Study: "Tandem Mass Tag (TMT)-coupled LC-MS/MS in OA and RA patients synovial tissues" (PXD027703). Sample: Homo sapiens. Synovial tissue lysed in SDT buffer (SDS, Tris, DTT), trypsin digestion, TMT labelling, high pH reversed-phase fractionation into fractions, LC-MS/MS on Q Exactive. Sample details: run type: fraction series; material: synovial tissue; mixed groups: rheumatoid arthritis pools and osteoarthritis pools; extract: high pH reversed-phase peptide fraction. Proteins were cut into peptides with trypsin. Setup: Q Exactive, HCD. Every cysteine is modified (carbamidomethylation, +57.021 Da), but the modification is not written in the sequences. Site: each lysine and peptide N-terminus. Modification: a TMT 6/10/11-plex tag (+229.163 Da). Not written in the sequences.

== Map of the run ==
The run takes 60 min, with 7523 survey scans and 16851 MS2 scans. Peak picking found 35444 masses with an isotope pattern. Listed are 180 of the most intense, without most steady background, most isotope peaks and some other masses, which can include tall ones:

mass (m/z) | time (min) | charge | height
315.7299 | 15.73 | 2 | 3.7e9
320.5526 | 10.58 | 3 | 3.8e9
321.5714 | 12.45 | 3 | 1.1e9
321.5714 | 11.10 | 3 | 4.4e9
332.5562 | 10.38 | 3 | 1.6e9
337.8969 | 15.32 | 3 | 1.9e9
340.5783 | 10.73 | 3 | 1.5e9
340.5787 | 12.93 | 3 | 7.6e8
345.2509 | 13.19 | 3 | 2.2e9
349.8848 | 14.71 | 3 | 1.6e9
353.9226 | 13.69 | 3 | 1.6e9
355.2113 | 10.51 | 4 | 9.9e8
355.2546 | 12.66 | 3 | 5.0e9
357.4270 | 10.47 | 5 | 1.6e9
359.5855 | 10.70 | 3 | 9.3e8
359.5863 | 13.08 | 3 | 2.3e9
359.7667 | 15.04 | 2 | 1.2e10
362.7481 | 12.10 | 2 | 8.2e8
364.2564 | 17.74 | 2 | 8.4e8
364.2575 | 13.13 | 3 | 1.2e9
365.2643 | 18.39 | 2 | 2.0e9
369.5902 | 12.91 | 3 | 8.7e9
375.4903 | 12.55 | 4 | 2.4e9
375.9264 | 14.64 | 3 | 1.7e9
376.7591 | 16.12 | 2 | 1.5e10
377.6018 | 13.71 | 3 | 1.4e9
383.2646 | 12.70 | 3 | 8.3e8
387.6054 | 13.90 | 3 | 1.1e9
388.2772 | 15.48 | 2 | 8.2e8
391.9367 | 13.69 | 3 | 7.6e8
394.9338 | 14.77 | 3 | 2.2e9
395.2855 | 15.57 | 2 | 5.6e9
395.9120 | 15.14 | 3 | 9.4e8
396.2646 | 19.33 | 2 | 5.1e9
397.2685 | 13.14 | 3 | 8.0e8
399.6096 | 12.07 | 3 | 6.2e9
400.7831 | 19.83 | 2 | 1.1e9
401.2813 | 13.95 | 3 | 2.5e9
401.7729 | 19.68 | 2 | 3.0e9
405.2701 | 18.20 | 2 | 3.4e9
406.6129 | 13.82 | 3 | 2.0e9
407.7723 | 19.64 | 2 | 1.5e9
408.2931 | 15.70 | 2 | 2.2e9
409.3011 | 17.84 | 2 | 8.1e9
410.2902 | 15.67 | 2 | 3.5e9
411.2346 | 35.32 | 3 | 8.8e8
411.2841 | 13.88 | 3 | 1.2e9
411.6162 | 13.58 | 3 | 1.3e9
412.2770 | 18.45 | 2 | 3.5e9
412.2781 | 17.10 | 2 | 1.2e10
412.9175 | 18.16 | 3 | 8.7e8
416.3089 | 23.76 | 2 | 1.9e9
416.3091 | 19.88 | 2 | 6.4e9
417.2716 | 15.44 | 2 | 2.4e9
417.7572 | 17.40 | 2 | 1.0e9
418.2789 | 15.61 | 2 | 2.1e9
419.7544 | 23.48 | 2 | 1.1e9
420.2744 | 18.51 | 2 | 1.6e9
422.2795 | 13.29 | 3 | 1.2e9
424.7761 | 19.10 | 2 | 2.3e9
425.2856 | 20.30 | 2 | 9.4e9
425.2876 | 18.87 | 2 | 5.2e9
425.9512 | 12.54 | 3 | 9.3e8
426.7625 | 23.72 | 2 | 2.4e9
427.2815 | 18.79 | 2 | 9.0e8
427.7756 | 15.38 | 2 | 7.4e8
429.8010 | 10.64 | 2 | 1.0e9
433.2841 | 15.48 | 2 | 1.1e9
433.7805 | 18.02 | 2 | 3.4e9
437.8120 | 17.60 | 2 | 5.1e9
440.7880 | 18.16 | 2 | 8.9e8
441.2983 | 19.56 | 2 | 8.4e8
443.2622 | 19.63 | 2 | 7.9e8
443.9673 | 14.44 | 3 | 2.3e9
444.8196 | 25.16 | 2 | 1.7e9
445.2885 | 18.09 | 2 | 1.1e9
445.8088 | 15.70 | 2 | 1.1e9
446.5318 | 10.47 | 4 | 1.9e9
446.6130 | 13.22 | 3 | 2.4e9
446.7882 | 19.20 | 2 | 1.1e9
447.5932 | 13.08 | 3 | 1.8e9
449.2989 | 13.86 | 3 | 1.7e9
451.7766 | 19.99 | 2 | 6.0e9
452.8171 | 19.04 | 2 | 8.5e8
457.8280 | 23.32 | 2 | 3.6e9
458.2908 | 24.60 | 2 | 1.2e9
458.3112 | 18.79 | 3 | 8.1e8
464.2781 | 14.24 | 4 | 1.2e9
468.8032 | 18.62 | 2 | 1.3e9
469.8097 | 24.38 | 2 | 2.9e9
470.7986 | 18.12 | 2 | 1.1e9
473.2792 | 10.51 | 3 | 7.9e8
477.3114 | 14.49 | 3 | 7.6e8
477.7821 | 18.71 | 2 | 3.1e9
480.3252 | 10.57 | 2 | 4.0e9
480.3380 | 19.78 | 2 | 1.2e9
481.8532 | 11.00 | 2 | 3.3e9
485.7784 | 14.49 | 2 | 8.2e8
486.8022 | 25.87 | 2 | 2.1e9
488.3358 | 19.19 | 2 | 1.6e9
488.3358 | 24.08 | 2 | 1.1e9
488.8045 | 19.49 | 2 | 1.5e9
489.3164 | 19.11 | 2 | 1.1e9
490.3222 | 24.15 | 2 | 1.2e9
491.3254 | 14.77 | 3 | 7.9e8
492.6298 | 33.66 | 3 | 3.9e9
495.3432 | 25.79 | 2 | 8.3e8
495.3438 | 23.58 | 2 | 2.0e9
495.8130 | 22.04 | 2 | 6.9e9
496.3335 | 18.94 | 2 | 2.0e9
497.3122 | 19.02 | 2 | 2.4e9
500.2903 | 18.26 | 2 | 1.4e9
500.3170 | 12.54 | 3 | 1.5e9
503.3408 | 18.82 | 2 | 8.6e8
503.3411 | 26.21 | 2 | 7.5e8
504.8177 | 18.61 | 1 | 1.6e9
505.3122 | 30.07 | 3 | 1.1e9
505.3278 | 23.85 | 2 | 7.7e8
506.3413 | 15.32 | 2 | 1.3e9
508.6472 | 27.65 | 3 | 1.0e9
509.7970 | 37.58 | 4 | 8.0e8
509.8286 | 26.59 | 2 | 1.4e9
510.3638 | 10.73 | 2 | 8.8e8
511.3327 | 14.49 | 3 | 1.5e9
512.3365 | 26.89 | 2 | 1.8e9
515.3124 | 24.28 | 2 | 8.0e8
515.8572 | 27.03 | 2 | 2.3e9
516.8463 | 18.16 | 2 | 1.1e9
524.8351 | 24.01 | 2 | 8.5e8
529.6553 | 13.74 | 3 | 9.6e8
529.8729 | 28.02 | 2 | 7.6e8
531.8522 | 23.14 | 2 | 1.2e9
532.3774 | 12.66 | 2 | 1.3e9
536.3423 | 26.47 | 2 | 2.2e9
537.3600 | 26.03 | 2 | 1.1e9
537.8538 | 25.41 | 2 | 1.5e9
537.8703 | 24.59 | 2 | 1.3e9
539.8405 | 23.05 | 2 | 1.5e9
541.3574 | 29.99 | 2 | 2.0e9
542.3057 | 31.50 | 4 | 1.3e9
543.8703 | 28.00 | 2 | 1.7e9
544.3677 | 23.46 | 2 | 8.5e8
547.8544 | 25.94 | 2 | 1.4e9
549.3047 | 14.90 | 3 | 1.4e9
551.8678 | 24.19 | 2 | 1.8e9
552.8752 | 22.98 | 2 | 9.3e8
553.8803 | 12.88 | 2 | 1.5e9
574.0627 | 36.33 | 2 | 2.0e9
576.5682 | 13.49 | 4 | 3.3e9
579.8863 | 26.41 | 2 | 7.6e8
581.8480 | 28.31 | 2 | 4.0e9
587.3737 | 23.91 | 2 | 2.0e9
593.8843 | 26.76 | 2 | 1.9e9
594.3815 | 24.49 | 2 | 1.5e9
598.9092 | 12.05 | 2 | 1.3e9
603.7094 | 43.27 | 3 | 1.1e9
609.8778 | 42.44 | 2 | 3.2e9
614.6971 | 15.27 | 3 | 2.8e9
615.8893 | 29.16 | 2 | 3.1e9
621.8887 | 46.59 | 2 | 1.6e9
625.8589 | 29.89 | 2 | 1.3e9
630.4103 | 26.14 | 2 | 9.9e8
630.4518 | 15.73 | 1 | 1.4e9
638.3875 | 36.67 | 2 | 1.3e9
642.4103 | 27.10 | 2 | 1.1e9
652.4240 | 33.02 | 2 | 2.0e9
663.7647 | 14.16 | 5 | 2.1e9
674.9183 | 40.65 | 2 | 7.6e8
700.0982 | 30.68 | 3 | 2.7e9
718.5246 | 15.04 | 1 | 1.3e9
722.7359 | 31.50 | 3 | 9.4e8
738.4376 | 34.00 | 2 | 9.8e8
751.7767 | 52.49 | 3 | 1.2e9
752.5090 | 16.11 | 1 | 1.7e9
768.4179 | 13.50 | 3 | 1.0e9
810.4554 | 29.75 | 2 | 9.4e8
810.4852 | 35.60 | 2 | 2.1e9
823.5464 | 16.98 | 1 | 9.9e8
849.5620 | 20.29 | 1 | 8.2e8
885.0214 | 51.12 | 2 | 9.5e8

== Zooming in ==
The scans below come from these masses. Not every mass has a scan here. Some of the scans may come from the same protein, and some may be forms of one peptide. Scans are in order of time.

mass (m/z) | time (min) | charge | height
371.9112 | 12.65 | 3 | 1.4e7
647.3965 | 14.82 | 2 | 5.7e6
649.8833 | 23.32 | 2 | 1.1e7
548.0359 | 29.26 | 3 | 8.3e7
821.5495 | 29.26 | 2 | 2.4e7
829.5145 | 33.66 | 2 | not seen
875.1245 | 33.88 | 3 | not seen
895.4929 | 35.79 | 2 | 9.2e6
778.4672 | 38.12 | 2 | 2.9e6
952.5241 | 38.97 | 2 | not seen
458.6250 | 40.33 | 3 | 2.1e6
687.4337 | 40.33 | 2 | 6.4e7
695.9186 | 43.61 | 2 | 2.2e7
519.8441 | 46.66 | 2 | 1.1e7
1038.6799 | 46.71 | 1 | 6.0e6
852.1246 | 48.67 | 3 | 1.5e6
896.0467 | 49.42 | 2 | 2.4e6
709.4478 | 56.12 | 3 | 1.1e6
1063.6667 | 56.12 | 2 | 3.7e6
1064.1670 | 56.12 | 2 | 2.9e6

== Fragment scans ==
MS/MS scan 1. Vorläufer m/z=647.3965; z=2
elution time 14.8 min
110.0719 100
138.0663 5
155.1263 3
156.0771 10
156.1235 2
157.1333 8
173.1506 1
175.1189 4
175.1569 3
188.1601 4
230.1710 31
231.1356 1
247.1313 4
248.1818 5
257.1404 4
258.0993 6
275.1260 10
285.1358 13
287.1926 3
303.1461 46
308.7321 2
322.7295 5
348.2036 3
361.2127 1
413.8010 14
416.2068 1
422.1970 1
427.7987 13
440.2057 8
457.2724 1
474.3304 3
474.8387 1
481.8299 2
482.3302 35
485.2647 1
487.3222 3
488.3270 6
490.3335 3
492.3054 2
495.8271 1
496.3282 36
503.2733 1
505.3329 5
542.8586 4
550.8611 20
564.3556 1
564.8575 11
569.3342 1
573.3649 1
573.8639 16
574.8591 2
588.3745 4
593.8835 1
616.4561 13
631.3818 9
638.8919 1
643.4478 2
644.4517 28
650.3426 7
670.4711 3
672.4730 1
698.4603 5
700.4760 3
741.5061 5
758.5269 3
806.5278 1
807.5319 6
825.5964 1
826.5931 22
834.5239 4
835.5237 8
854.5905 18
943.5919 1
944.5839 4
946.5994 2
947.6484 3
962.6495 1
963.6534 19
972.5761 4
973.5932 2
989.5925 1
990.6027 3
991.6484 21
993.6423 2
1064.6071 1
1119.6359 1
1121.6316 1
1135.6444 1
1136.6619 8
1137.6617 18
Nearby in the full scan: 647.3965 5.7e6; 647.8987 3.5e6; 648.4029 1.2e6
Explained peaks: imm H at 110.0719, y2+ at 303.1461, b5++ at 496.3282, tag ion at 230.1710, b2+ at 644.4517, a4+ at 826.5931, b5+ at 991.6484, a5+ at 963.6534, b4+ at 854.5905, y2-H2O+ at 285.1358, a2+ at 616.4561, b4++ at 427.7987, b6++ at 564.8575, HH internal at 275.1260, y3+ at 440.2057, y5+ at 650.3426, b3+ at 741.5061, HH-CO internal at 247.1313, PIH internal at 348.2036, b1+ at 287.1926, b5-H2O++ at 487.3222, PIHH internal at 485.2647, y3-H2O+ at 422.1970
Ranked matches: {"GKPIHHF": "good, 95%"}
Protein: All-trans-retinol dehydrogenase [NAD(+)] ADH1B (ADH1B, P00325) (or a close relative)

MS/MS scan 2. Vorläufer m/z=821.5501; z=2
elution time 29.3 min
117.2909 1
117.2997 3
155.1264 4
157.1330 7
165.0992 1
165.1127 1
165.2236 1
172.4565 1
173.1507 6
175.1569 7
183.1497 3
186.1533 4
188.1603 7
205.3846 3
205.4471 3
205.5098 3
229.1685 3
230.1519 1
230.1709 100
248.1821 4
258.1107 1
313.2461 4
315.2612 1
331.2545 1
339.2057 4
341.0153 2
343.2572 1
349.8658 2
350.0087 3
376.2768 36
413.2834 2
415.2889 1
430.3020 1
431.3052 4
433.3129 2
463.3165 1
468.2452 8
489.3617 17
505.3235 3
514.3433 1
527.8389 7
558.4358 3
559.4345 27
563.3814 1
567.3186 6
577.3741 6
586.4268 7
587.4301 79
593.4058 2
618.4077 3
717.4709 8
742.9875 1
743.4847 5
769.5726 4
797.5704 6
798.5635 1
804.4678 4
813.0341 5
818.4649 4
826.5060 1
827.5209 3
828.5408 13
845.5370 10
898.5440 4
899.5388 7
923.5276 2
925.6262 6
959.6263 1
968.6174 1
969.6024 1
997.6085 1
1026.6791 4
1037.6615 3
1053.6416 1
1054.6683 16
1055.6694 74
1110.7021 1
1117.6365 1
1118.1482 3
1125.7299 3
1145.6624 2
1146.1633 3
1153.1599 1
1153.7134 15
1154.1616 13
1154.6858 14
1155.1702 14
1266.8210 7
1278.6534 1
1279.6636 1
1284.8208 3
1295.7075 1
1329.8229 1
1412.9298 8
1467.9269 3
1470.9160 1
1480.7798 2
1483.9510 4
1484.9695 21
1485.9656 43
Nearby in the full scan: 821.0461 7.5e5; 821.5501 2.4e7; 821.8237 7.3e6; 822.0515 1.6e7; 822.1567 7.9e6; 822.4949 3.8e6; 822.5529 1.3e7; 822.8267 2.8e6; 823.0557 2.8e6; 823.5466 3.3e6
Explained peaks: tag ion at 230.1709, b1+ at 587.4301, y7+ at 1055.6694, y1+ at 376.2768, a1+ at 559.4345, y2+ at 489.3617, b5+ at 1054.6683, y5+ at 845.5370, y4+ at 717.4709, PIQE internal at 468.2452, b7+ at 1266.8210, b5++ at 527.8389, b4+ at 925.6262, b3+ at 797.5704, b6++ at 577.3741, PIQEV internal at 567.3186, p-NH3++ at 813.0341, a5+ at 1026.6791, a3+ at 769.5726, PIQ internal at 339.2057, y7-H2O+ at 1037.6615, y5-H2O+ at 827.5209, b4++ at 463.3165, QE internal at 258.1107
Ranked matches: {"KPIQEVLK": "firm, 98%"}
Protein: All-trans-retinol dehydrogenase [NAD(+)] ADH1B (ADH1B, P00325) (or a close relative)

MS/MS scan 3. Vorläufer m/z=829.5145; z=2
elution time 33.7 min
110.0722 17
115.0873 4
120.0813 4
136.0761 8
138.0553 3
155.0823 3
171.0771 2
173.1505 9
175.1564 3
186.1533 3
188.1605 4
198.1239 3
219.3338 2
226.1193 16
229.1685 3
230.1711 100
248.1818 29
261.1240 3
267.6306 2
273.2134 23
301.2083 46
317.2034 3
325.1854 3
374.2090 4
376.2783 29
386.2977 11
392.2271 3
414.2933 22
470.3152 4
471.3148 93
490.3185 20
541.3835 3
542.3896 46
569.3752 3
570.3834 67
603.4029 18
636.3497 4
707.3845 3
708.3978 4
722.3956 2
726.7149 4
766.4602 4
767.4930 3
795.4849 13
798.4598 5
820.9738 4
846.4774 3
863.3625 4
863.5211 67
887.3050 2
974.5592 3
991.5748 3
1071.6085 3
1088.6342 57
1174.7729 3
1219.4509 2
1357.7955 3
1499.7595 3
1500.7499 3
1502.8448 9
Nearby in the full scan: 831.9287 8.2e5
Explained peaks: tag ion at 230.1711, b3+ at 471.3148, y5+ at 863.5211, b4+ at 570.3834, y7+ at 1088.6342, b1+ at 301.2083, a4+ at 542.3896, y1+ at 376.2783, a1+ at 273.2134, b2+ at 414.2933, y2+ at 490.3185, y3+ at 603.4029, PQ internal at 226.1193, b6+ at 795.4849, a2+ at 386.2977, imm Y at 136.0761, PYL internal at 374.2090, y4+ at 766.4602, y6-NH3+ at 974.5592, PY internal at 261.1240, y7-NH3+ at 1071.6085, PQ-CO internal at 198.1239, y6+ at 991.5748, VPQ internal at 325.1854, y10+ at 1357.7955
Ranked matches: {"AIGVPQPYLNK": "good, 90%"}
Protein: Cartilage intermediate layer protein 1 (CILP, O75339)

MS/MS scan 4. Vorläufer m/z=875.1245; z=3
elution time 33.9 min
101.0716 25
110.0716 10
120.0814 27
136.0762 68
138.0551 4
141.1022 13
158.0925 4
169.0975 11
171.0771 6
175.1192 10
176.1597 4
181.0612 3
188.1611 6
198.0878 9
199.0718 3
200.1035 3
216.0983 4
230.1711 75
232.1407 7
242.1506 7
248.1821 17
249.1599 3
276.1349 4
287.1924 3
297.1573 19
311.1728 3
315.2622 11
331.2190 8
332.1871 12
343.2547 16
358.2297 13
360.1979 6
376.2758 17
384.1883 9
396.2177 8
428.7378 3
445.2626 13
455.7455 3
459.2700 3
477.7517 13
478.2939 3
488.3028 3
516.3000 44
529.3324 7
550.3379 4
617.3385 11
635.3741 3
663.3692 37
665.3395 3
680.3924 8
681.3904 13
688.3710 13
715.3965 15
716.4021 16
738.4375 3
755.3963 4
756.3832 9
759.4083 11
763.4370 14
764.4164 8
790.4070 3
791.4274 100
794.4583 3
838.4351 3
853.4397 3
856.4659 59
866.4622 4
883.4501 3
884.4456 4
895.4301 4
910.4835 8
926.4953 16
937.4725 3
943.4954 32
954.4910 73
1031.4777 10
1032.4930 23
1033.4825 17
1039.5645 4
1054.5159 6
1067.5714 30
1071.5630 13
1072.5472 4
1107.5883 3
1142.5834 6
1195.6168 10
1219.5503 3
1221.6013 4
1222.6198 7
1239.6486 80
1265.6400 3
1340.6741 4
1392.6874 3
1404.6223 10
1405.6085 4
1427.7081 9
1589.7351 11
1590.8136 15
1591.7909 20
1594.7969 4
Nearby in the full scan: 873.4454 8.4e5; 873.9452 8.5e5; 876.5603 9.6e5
Explained peaks: b5+ at 791.4274, y13+ at 1239.6486, tag ion at 230.1711, b6+ at 954.4910, imm Y at 136.0762, y9+ at 856.4659, b3+ at 516.3000, b4+ at 663.3692, y10+ at 943.4954, b7+ at 1067.5714, imm F at 120.0814, imm Q at 101.0716, PAQ internal at 297.1573, a6+ at 926.4953, a5+ at 763.4370, b2+ at 445.2626, y11+ at 1071.5630, y7+ at 688.3710, b1+ at 358.2297, PA-CO internal at 141.1022, PA internal at 169.0975, y6+ at 617.3385, y8+ at 759.4083, b8+ at 1195.6168, y1+ at 175.1192, PAQS internal at 384.1883, y15+ at 1427.7081, QS-H2O internal at 198.0878, y2+ at 232.1407, LQ internal at 242.1506, y13-NH3+ at 1222.6198, y11-NH3+ at 1054.5159, y12+ at 1142.5834, y3+ at 360.1979, y1-NH3+ at 158.0925, QS internal at 216.0983, y14+ at 1340.6741, FQ internal at 276.1349, y9++ at 428.7378, AQ internal at 200.1035, y4+ at 459.2700, a4+ at 635.3741, b9-NH3+ at 1265.6400, a3+ at 488.3028, b6-NH3+ at 937.4725
Ranked matches: {"QSAFQYLQSTPAQSPAAGTVQGR as its M+1 isotope": "firm, 99%"}
Protein: Cartilage intermediate layer protein 1 (CILP, O75339)

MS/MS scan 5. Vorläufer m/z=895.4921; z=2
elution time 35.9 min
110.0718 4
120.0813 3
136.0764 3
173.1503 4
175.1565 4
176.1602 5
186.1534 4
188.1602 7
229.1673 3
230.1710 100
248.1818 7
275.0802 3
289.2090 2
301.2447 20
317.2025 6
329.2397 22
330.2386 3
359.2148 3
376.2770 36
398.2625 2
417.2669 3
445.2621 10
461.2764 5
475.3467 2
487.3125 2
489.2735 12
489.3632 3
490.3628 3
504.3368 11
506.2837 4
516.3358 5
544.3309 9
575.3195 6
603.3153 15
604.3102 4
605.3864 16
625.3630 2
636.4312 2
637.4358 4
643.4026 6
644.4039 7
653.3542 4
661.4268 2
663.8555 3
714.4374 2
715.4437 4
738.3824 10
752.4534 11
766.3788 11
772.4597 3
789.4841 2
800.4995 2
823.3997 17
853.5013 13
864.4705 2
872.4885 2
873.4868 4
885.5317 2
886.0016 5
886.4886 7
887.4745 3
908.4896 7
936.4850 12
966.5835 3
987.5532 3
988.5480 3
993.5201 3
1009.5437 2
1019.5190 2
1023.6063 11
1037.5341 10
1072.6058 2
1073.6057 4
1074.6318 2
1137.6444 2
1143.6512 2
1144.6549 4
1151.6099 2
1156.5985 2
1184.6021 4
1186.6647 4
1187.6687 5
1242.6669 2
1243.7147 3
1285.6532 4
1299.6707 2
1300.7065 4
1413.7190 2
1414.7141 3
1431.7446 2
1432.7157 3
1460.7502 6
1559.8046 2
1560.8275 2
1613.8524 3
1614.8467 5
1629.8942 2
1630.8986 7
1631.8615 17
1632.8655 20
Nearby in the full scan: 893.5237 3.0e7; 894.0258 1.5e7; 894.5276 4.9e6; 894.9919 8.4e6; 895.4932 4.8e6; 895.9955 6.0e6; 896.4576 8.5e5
Explained peaks: tag ion at 230.1710, y1+ at 376.2770, b1+ at 329.2397, a1+ at 301.2447, b5+ at 823.3997, y3+ at 605.3864, b3+ at 603.3153, y5+ at 853.5013, b2+ at 489.2735, b6+ at 936.4850, b4+ at 766.3788, y7+ at 1023.6063, y2+ at 504.3368, y4+ at 752.4534, a4+ at 738.3824, b7+ at 1037.5341, a6+ at 908.4896, y10+ at 1460.7502, a3+ at 575.3195, y8+ M+1 at 1187.6687, a2+ at 461.2764, y8+ at 1186.6647, b8+ at 1184.6021, y9+ at 1300.7065, b9+ at 1285.6532, imm F at 120.0813, y6+ at 966.5835, imm Y at 136.0764, CN internal at 275.0802, b10+ M+1 at 1414.7141, b7-H2O+ at 1019.5190, y2-NH3+ at 487.3125, a7+ at 1009.5437, b10+ at 1413.7190
Ranked matches: {"VCNYGLTFTQK as its M+1 isotope": "good, 90%"}
Protein: Non-selective voltage-gated ion channel VDAC3 (VDAC3, Q9Y277)

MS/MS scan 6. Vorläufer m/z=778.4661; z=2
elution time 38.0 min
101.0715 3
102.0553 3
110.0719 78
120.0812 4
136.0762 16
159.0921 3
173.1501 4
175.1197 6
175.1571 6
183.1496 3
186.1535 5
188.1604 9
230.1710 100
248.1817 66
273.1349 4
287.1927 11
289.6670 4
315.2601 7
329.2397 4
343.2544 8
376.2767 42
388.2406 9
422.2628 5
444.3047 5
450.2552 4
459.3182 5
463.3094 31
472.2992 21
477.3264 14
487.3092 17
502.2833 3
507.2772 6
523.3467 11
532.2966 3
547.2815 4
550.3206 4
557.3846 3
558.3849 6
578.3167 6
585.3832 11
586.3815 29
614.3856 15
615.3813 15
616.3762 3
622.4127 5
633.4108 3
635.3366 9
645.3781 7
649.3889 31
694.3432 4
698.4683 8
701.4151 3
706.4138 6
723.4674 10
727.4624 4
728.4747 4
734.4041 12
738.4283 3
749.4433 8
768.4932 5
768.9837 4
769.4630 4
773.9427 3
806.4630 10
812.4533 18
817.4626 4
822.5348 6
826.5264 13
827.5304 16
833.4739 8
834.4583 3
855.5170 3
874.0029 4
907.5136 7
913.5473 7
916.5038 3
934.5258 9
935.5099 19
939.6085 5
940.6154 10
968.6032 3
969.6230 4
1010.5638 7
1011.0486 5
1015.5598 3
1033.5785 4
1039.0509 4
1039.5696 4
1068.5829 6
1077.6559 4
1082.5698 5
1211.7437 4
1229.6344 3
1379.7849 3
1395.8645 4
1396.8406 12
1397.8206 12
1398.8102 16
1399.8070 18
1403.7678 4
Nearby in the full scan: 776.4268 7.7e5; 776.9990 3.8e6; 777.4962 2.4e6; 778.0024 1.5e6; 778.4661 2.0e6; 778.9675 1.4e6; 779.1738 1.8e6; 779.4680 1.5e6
Explained peaks: tag ion at 230.1710, y1+ at 376.2767, imm Y at 136.0762, b6+ at 734.4041, y2+ at 523.3467, b1+ at 287.1927, y4+ at 723.4674, b8+ at 934.5258, b5+ at 635.3366, b7+ at 833.4739, y5+ at 822.5348, b3+ at 507.2772, a6+ at 706.4138, b4+ at 578.3167, a2+ at 422.2628, y3+ at 622.4127, imm F at 120.0812, b9+ at 1033.5785, b2+ at 450.2552, p-H2O++ at 769.4630, a4+ at 550.3206, b8-H2O+ at 916.5038
Ranked matches: {"GYGAGVVTVFK": "firm, 99%"}
Protein: ADP-ribosylhydrolase ARH3 (ADPRS, Q9NX46)
Apparently also in the isolation window: LEILQIHTK/2 at m/z 777.00, with b2+ at 472.2992, y2+ at 477.3264, b3+ at 585.3832, y3+ at 614.3856, b4+ at 698.4683, b5+ at 826.5264, b6+ at 939.6085

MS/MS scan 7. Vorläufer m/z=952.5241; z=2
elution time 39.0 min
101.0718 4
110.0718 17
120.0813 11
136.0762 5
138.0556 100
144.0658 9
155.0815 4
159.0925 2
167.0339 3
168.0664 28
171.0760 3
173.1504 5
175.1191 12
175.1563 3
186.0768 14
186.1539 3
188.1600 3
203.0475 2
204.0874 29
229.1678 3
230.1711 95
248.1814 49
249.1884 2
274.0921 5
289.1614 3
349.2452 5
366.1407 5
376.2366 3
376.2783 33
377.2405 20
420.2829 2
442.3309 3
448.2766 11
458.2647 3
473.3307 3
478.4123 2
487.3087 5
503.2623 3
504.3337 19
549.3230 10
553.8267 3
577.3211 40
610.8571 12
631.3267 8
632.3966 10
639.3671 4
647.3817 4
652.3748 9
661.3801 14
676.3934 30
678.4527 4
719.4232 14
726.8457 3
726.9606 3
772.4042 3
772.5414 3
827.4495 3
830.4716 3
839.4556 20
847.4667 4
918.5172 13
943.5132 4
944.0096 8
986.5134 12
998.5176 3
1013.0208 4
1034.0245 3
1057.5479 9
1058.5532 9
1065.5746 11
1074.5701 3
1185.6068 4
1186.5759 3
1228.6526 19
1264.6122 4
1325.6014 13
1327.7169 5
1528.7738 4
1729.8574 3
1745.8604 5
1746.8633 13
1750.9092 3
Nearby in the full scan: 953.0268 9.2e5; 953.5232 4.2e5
Explained peaks: tag ion at 230.1711, b3+ at 577.3211, y1+ at 376.2783, b4+ at 676.3934, b1+ at 377.2405, b5+ at 839.4556, y8+ at 1228.6526, y2+ at 504.3337, y4+ at 719.4232, y6+ at 918.5172, b6+ at 986.5134, b2+ at 448.2766, y7+ at 1065.5746, imm F at 120.0813, a3+ at 549.3230, y3+ at 632.3966, b7+ M+1 at 1058.5532, b7+ at 1057.5479, p-NH3++ at 944.0096, y9+ at 1327.7169, imm Y at 136.0762, y2-NH3+ at 487.3087, a1+ at 349.2452, y5+ at 847.4667, imm Q at 101.0718, b11+ at 1528.7738, p-H2O++ at 943.5132, b8+ at 1185.6068, y5-NH3+ at 830.4716, a2+ at 420.2829
Ranked matches: {"FAEVYFAQSQQK": "firm, 99%"}
Protein: Malectin (MLEC, Q14165)

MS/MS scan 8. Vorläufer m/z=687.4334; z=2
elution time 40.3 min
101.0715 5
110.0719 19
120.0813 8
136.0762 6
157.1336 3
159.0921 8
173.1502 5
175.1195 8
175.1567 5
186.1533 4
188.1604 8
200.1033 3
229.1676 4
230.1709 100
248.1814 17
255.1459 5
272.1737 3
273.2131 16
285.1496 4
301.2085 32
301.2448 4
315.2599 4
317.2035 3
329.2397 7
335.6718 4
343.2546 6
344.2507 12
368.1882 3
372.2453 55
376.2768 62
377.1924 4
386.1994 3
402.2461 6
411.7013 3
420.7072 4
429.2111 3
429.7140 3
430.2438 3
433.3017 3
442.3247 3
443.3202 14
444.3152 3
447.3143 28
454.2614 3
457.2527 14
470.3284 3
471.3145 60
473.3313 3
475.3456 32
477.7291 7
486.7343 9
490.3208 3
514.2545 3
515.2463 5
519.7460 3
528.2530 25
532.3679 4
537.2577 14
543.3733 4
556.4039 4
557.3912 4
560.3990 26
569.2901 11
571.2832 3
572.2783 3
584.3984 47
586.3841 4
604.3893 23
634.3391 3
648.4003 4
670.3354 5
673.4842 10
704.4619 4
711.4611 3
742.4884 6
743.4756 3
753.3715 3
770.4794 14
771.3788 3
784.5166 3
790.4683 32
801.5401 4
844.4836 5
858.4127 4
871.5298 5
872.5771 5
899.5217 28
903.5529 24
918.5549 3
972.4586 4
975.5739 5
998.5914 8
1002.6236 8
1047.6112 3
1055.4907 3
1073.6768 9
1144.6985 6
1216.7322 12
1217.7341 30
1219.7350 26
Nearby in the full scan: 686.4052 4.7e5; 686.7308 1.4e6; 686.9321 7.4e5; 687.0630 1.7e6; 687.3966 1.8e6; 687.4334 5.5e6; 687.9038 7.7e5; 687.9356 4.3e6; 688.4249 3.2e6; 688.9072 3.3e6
Explained peaks: tag ion at 230.1709, y1+ at 376.2768, b3+ at 471.3145, b2+ at 372.2453, b4+ at 584.3984, b1+ at 301.2085, y2+ at 475.3456, y4+ at 790.4683, b6+ at 899.5217, y5+ at 903.5529, y3+ at 604.3893, a1+ at 273.2131, a3+ at 443.3202, b5+ at 770.4794, a2+ at 344.2507, y6+ at 1002.6236, b7+ at 998.5914, imm W at 159.0921, a5+ at 742.4884, a6+ at 871.5298, a4+ at 556.4039, y3-H2O+ at 586.3841
Ranked matches: {"AAVLWEVK": "firm, 99%"}
Protein: All-trans-retinol dehydrogenase [NAD(+)] ADH1B (ADH1B, P00325)
Apparently also in the isolation window: VLTWDVGK/2 at m/z 688.43, with y2+ at 433.3017, b2+ at 442.3247, y3+ at 532.3679, b3+ at 543.3733, b5+ at 844.4836, y7+ at 1047.6112

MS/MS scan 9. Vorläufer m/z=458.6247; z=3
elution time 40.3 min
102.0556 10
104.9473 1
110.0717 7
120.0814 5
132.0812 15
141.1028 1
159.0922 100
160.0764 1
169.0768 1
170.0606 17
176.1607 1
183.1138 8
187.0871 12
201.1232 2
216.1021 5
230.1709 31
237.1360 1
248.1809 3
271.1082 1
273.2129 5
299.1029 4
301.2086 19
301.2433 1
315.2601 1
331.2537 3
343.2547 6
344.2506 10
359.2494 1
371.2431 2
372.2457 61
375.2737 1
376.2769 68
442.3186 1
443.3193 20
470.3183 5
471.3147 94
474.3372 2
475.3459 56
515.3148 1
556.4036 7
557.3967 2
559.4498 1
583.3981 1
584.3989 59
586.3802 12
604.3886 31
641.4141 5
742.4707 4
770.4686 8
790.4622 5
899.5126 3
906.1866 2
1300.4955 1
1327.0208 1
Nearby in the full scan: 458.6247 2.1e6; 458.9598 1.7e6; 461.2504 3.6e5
Same neutral mass as scan 8, in a different charge state and at about the same time. The peaks in common include that scan's b1+, b2+, b3+, b4+, y1+, y2+, y3+ and y4+.
Explained peaks: imm W at 159.0922, b3+ at 471.3147, y1+ at 376.2769, b2+ at 372.2457, b4+ at 584.3989, y2+ at 475.3459, y3+ at 604.3886, tag ion at 230.1709, a3+ at 443.3193, b1+ at 301.2086, y3-H2O+ at 586.3802, a2+ at 344.2506, imm E at 102.0556, a4+ at 556.4036, y4+ at 790.4622, a1+ at 273.2129, y1-NH3+ at 359.2494
Ranked matches: {"AAVLWEVK": "firm, 99%"}
Protein: All-trans-retinol dehydrogenase [NAD(+)] ADH1B (ADH1B, P00325)

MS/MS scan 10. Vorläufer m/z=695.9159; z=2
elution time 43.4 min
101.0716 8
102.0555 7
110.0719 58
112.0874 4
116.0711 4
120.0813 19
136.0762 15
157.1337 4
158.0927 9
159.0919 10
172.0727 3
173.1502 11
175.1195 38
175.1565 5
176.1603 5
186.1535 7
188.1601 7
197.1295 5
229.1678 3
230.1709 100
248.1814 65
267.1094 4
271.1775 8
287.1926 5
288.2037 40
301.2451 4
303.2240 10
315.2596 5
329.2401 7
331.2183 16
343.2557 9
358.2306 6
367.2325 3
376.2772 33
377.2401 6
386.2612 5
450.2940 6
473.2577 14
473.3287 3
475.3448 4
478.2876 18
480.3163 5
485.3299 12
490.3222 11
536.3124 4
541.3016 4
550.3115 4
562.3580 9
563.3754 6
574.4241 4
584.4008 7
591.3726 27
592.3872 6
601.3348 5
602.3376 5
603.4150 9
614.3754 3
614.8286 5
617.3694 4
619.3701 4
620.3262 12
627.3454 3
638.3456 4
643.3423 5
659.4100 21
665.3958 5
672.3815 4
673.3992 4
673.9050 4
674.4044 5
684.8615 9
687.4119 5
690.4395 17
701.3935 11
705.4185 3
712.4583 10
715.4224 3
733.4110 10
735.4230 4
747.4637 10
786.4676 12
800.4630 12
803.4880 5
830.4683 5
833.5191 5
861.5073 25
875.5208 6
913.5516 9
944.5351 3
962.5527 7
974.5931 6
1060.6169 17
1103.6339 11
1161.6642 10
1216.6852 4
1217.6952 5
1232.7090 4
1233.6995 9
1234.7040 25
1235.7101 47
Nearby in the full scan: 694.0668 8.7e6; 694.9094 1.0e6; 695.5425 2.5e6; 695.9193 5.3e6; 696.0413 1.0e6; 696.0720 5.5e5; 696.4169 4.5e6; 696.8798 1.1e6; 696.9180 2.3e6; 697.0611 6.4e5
Explained peaks: tag ion at 230.1709, y2+ at 288.2037, y1+ at 175.1195, b3+ at 591.3726, b6+ at 861.5073, imm F at 120.0813, b2+ at 478.2876, b4+ at 690.4395, y9+ at 1060.6169, b1+ at 331.2183, y7+ at 800.4630, b8+ at 1103.6339, y6+ at 701.3935, a1+ at 303.2240, b5+ at 747.4637, y1-NH3+ at 158.0927, y8+ at 913.5516, y2-NH3+ at 271.1775, imm E at 102.0555, b7+ at 974.5931, a2+ at 450.2940, a3+ at 563.3754, p-NH3++ at 687.4119, imm R-NH3 at 112.0874, y5-NH3+ at 627.3454
Ranked matches: {"TFLVGNLEIR": "firm, 99%"}
Protein: Cartilage intermediate layer protein 1 (CILP, O75339)
Apparently also in the isolation window: QDFLPWK/2 at m/z 696.41, with y1+ at 376.2772, b2+ at 473.2577, y2+ at 562.3580, b3+ at 620.3262, y3+ at 659.4100, b4+ at 733.4110, b5+ at 830.4683

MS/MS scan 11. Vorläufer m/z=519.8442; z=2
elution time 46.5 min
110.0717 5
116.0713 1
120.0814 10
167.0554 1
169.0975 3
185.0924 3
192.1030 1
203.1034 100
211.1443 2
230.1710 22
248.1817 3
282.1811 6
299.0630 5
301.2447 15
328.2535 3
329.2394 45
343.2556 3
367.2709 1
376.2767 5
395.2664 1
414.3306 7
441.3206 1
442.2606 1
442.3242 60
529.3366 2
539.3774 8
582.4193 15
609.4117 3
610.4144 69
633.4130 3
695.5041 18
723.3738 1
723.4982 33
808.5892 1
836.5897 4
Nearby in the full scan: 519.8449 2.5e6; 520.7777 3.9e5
Explained peaks: y2+ at 203.1034, b4+ at 610.4144, b2+ at 442.3242, b1+ at 329.2394, b5+ at 723.4982, tag ion at 230.1710, a5+ at 695.5041, a4+ at 582.4193, a1+ at 301.2447, b3+ at 539.3774, a2+ at 414.3306, LPA internal at 282.1811, b6+ at 836.5897, PA internal at 169.0975, y2-H2O+ at 185.0924, LP internal at 211.1443, LPAL internal at 395.2664, a6+ at 808.5892
Ranked matches: {"VLPALLPS": "firm, 99%"}
Protein: Fumarylacetoacetase (FAH, P16930)

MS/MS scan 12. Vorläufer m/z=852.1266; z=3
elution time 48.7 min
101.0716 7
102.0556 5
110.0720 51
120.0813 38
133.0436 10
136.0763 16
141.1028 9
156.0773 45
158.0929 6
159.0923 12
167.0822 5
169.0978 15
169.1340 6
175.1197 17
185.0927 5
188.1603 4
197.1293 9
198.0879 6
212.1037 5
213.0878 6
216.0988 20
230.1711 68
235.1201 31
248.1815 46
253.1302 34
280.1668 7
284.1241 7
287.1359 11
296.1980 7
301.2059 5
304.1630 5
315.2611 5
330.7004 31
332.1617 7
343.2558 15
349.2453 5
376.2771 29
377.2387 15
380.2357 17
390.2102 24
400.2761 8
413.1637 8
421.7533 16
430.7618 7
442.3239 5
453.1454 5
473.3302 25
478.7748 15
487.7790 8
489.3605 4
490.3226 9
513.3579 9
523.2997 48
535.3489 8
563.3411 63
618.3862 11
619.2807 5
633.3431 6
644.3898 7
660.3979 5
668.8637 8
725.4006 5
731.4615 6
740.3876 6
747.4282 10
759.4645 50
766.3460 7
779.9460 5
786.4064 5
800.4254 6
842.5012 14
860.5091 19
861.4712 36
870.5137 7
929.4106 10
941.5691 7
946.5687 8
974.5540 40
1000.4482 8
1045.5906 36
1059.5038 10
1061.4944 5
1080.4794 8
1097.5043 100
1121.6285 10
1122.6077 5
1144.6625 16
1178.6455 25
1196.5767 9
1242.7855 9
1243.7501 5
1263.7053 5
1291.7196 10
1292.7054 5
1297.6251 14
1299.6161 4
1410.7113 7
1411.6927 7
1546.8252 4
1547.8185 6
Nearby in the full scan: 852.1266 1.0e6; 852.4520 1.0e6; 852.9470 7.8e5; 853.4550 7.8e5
Explained peaks: y9+ at 1097.5043, tag ion at 230.1711, b3+ at 563.3411, b5+ at 759.4645, b7+ at 974.5540, imm F at 120.0813, b8+ at 1045.5906, y3+ at 390.2102, b6+ at 860.5091, y1+ at 175.1197, b9+ at 1144.6625, imm Y at 136.0763, b1+ at 343.2558, b6-H2O+ at 842.5012, y11+ at 1297.6251, TNA internal at 287.1359, y7+ at 929.4106, y10+ at 1196.5767, y8+ at 1000.4482, y9-NH3+ at 1080.4794, a3+ at 535.3489, b2+ at 400.2761, y12+ at 1410.7113, PAY internal at 332.1617, y6+ at 766.3460, imm Q at 101.0716, y1-NH3+ at 158.0929, a1+ at 315.2611, b4+ at 660.3979, y5+ at 619.2807
Ranked matches: {"LGYPVTNAVITVPAYFNDSQR": "firm, 99%"}
Protein: Heat shock 70 kDa protein 1A (HSPA1A, P0DMV8)

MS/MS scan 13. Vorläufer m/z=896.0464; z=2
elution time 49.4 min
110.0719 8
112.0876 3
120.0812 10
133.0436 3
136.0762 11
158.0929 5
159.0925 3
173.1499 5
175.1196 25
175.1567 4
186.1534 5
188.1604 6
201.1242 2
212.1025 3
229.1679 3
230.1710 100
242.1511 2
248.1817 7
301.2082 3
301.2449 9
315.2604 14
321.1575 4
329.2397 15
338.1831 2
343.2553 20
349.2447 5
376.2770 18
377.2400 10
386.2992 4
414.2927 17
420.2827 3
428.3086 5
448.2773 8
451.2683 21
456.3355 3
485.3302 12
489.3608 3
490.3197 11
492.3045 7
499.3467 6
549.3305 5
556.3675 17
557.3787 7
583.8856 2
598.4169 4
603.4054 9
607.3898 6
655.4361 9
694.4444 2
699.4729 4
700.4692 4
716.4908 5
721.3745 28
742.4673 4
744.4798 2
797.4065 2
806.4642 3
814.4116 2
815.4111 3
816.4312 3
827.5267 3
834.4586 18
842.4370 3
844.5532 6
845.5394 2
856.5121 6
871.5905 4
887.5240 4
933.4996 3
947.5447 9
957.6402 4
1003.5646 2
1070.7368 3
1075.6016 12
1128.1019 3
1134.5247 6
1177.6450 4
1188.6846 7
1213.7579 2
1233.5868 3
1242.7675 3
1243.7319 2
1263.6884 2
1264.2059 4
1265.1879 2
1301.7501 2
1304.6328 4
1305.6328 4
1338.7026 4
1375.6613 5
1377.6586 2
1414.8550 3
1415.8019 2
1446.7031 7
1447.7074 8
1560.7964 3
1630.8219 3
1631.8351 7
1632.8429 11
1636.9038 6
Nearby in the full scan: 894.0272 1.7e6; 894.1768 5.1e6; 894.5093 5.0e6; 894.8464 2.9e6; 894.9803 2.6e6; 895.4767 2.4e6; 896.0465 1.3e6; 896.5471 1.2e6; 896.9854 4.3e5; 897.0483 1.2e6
Explained peaks: tag ion at 230.1710, b5+ at 721.3745, b6+ at 834.4586, y1+ at 376.2770, b8+ at 1075.6016, y2+ at 490.3197, imm F at 120.0812, b1+ at 377.2400, y3+ at 603.4054, b7+ at 947.5447, b2+ at 448.2773, b9+ at 1188.6846, y5+ at 844.5532, b3+ at 549.3305, a1+ at 349.2447, y4+ at 716.4908, p-NH3++ at 887.5240, y6+ at 957.6402, y9+ at 1242.7675, y5-NH3+ at 827.5267, a6+ at 806.4642, y11+ at 1414.8550, a2+ at 420.2827, b11+ at 1415.8019
Ranked matches: {"FATGDIIQIINK": "firm, 99%"}
Protein: 55 kDa erythrocyte membrane protein (MPP1, Q00013)

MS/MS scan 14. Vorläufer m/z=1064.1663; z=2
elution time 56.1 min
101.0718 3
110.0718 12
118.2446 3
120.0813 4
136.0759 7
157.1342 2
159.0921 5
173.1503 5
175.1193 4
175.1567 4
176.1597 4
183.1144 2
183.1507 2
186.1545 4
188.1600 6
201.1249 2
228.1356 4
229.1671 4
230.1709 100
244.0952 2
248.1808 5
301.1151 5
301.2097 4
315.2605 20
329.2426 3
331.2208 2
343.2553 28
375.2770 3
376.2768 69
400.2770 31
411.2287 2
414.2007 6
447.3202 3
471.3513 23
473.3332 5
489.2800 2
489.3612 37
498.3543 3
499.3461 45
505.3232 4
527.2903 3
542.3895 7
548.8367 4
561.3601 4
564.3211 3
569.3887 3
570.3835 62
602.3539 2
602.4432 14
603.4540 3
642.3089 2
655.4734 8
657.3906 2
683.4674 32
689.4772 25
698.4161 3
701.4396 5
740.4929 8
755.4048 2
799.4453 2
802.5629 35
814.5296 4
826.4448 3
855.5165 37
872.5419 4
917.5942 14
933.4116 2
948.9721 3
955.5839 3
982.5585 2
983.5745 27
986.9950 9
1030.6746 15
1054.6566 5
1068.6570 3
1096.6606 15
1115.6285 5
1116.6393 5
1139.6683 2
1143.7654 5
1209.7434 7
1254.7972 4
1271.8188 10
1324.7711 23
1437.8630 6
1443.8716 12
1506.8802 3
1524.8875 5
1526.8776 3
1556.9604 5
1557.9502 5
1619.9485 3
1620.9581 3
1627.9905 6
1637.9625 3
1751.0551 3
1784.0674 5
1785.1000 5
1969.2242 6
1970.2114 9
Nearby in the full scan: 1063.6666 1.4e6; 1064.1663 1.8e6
Explained peaks: tag ion at 230.1709, y1+ at 376.2768, b4+ at 570.3835, b3+ at 499.3461, b7+ at 855.5165, y2+ at 489.3612, y5+ at 802.5629, b5+ at 683.4674, b2+ at 400.2770, b1+ at 343.2553, b8+ at 983.5745, y4+ at 689.4772, a3+ at 471.3513, b11+ at 1324.7711, a1+ at 315.2605, b9+ at 1096.6606, y7+ at 1030.6746, y3+ at 602.4432, y6+ at 917.5942, y11+ at 1443.8716, y9+ at 1271.8188, a5+ at 655.4734, b6+ at 740.4929, a4+ at 542.3895, b10+ at 1209.7434, y13+ at 1627.9905, b12+ at 1437.8630, IGDQ internal at 414.2007, y15+ at 1784.0674, y8+ at 1143.7654, b13+ at 1524.8875, y12+ at 1556.9604, p-H2O++ at 1054.6566, GDQ internal at 301.1151, y9-NH3+ at 1254.7972, GVA internal at 228.1356, a8+ at 955.5839, b13-H2O+ at 1506.8802, b14-NH3+ at 1620.9581, b15+ at 1751.0551, b14-H2O+ at 1619.9485, imm Q at 101.0718, b14+ at 1637.9625, LS internal at 201.1249, DQ internal at 244.0952, LS-H2O internal at 183.1144
Ranked matches: {"IGVAIGDQILDLSIIK as its M+1 isotope": "firm, 99%"}
Protein: Fumarylacetoacetase (FAH, P16930)

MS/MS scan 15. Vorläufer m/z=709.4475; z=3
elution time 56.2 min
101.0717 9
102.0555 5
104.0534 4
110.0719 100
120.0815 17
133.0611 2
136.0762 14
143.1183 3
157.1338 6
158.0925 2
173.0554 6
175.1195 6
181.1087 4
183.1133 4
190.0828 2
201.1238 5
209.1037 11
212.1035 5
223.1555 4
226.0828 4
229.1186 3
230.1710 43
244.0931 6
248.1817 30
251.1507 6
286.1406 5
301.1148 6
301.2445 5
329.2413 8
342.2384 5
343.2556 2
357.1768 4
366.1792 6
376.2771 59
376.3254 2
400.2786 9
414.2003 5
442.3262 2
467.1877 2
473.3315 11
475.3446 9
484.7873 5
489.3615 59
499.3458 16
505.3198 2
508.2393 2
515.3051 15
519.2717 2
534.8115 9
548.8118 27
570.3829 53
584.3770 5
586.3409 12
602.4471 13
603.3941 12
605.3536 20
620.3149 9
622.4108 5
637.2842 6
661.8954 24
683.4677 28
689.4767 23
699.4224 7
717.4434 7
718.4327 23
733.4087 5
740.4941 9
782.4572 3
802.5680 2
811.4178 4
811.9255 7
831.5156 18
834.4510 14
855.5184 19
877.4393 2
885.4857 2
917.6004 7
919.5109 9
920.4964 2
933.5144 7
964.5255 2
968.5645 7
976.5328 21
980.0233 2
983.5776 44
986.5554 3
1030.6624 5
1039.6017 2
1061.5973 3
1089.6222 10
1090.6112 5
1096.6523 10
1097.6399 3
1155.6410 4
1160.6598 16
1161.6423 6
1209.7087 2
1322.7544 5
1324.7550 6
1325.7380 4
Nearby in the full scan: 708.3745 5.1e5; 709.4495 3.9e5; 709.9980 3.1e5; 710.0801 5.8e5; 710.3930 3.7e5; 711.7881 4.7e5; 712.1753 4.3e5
Explained peaks: y2+ at 489.3615, y1+ at 376.2771, b4+ at 570.3829, b8+ at 983.5776, tag ion at 230.1710, b5+ at 683.4677, y4+ at 689.4767, b7+ at 855.5184, b3+ at 499.3458, y3+ at 602.4471, b9+ at 1096.6523, b6+ at 740.4941, imm Q at 101.0717, b2+ at 400.2786, y6+ at 917.6004, GDQ internal at 301.1148, IGDQ internal at 414.2003, y7+ at 1030.6624, IGD internal at 286.1406, DQI internal at 357.1768, b1+ at 343.2556, y5+ at 802.5680
Ranked matches: {"IGVAIGDQILDLSIIK": "firm, 99%"}
Protein: Fumarylacetoacetase (FAH, P16930)

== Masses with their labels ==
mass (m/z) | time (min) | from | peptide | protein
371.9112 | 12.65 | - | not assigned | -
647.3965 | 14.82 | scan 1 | GKPIHHF | ADH1B (or a close relative)
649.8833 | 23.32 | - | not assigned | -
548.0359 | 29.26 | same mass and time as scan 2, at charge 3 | KPIQEVLK | ADH1B (or a close relative)
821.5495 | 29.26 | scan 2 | KPIQEVLK | ADH1B (or a close relative)
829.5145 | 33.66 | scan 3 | AIGVPQPYLNK | CILP
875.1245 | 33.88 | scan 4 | QSAFQYLQSTPAQSPAAGTVQGR as its M+1 isotope | CILP
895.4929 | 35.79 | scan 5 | VCNYGLTFTQK as its M+1 isotope | VDAC3
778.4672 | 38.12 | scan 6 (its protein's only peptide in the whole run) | GYGAGVVTVFK | ADPRS (rests on one peptide)
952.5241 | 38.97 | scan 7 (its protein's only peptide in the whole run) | FAEVYFAQSQQK | MLEC (rests on one peptide)
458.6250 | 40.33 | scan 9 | AAVLWEVK | ADH1B
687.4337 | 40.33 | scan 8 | AAVLWEVK | ADH1B
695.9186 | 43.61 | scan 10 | TFLVGNLEIR | CILP
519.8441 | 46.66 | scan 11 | VLPALLPS | FAH
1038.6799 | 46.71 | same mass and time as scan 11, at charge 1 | VLPALLPS | FAH
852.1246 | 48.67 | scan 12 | LGYPVTNAVITVPAYFNDSQR | HSPA1A
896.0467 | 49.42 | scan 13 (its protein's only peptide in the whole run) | FATGDIIQIINK | MPP1 (rests on one peptide)
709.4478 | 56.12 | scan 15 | IGVAIGDQILDLSIIK | FAH
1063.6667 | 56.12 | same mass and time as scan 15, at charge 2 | IGVAIGDQILDLSIIK | FAH
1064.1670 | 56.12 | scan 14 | IGVAIGDQILDLSIIK as its M+1 isotope | FAH

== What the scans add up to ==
- Scans 1, 2, 8 and 9: 3 peptides of All-trans-retinol dehydrogenase [NAD(+)] ADH1B (ADH1B, P00325). These scans cover residues 12-19, 135-141 and 249-256 of its 375 residues. 2 of the peptides could also come from a close relative.
- Scans 3, 4 and 10: 3 peptides of Cartilage intermediate layer protein 1 (CILP, O75339). These scans cover residues 728-737, 846-856 and 1127-1149 of its 1184 residues.
- Scans 11, 14 and 15: 2 peptides of Fumarylacetoacetase (FAH, P16930). These scans cover residues 32-47 and 412-419 of its 419 residues.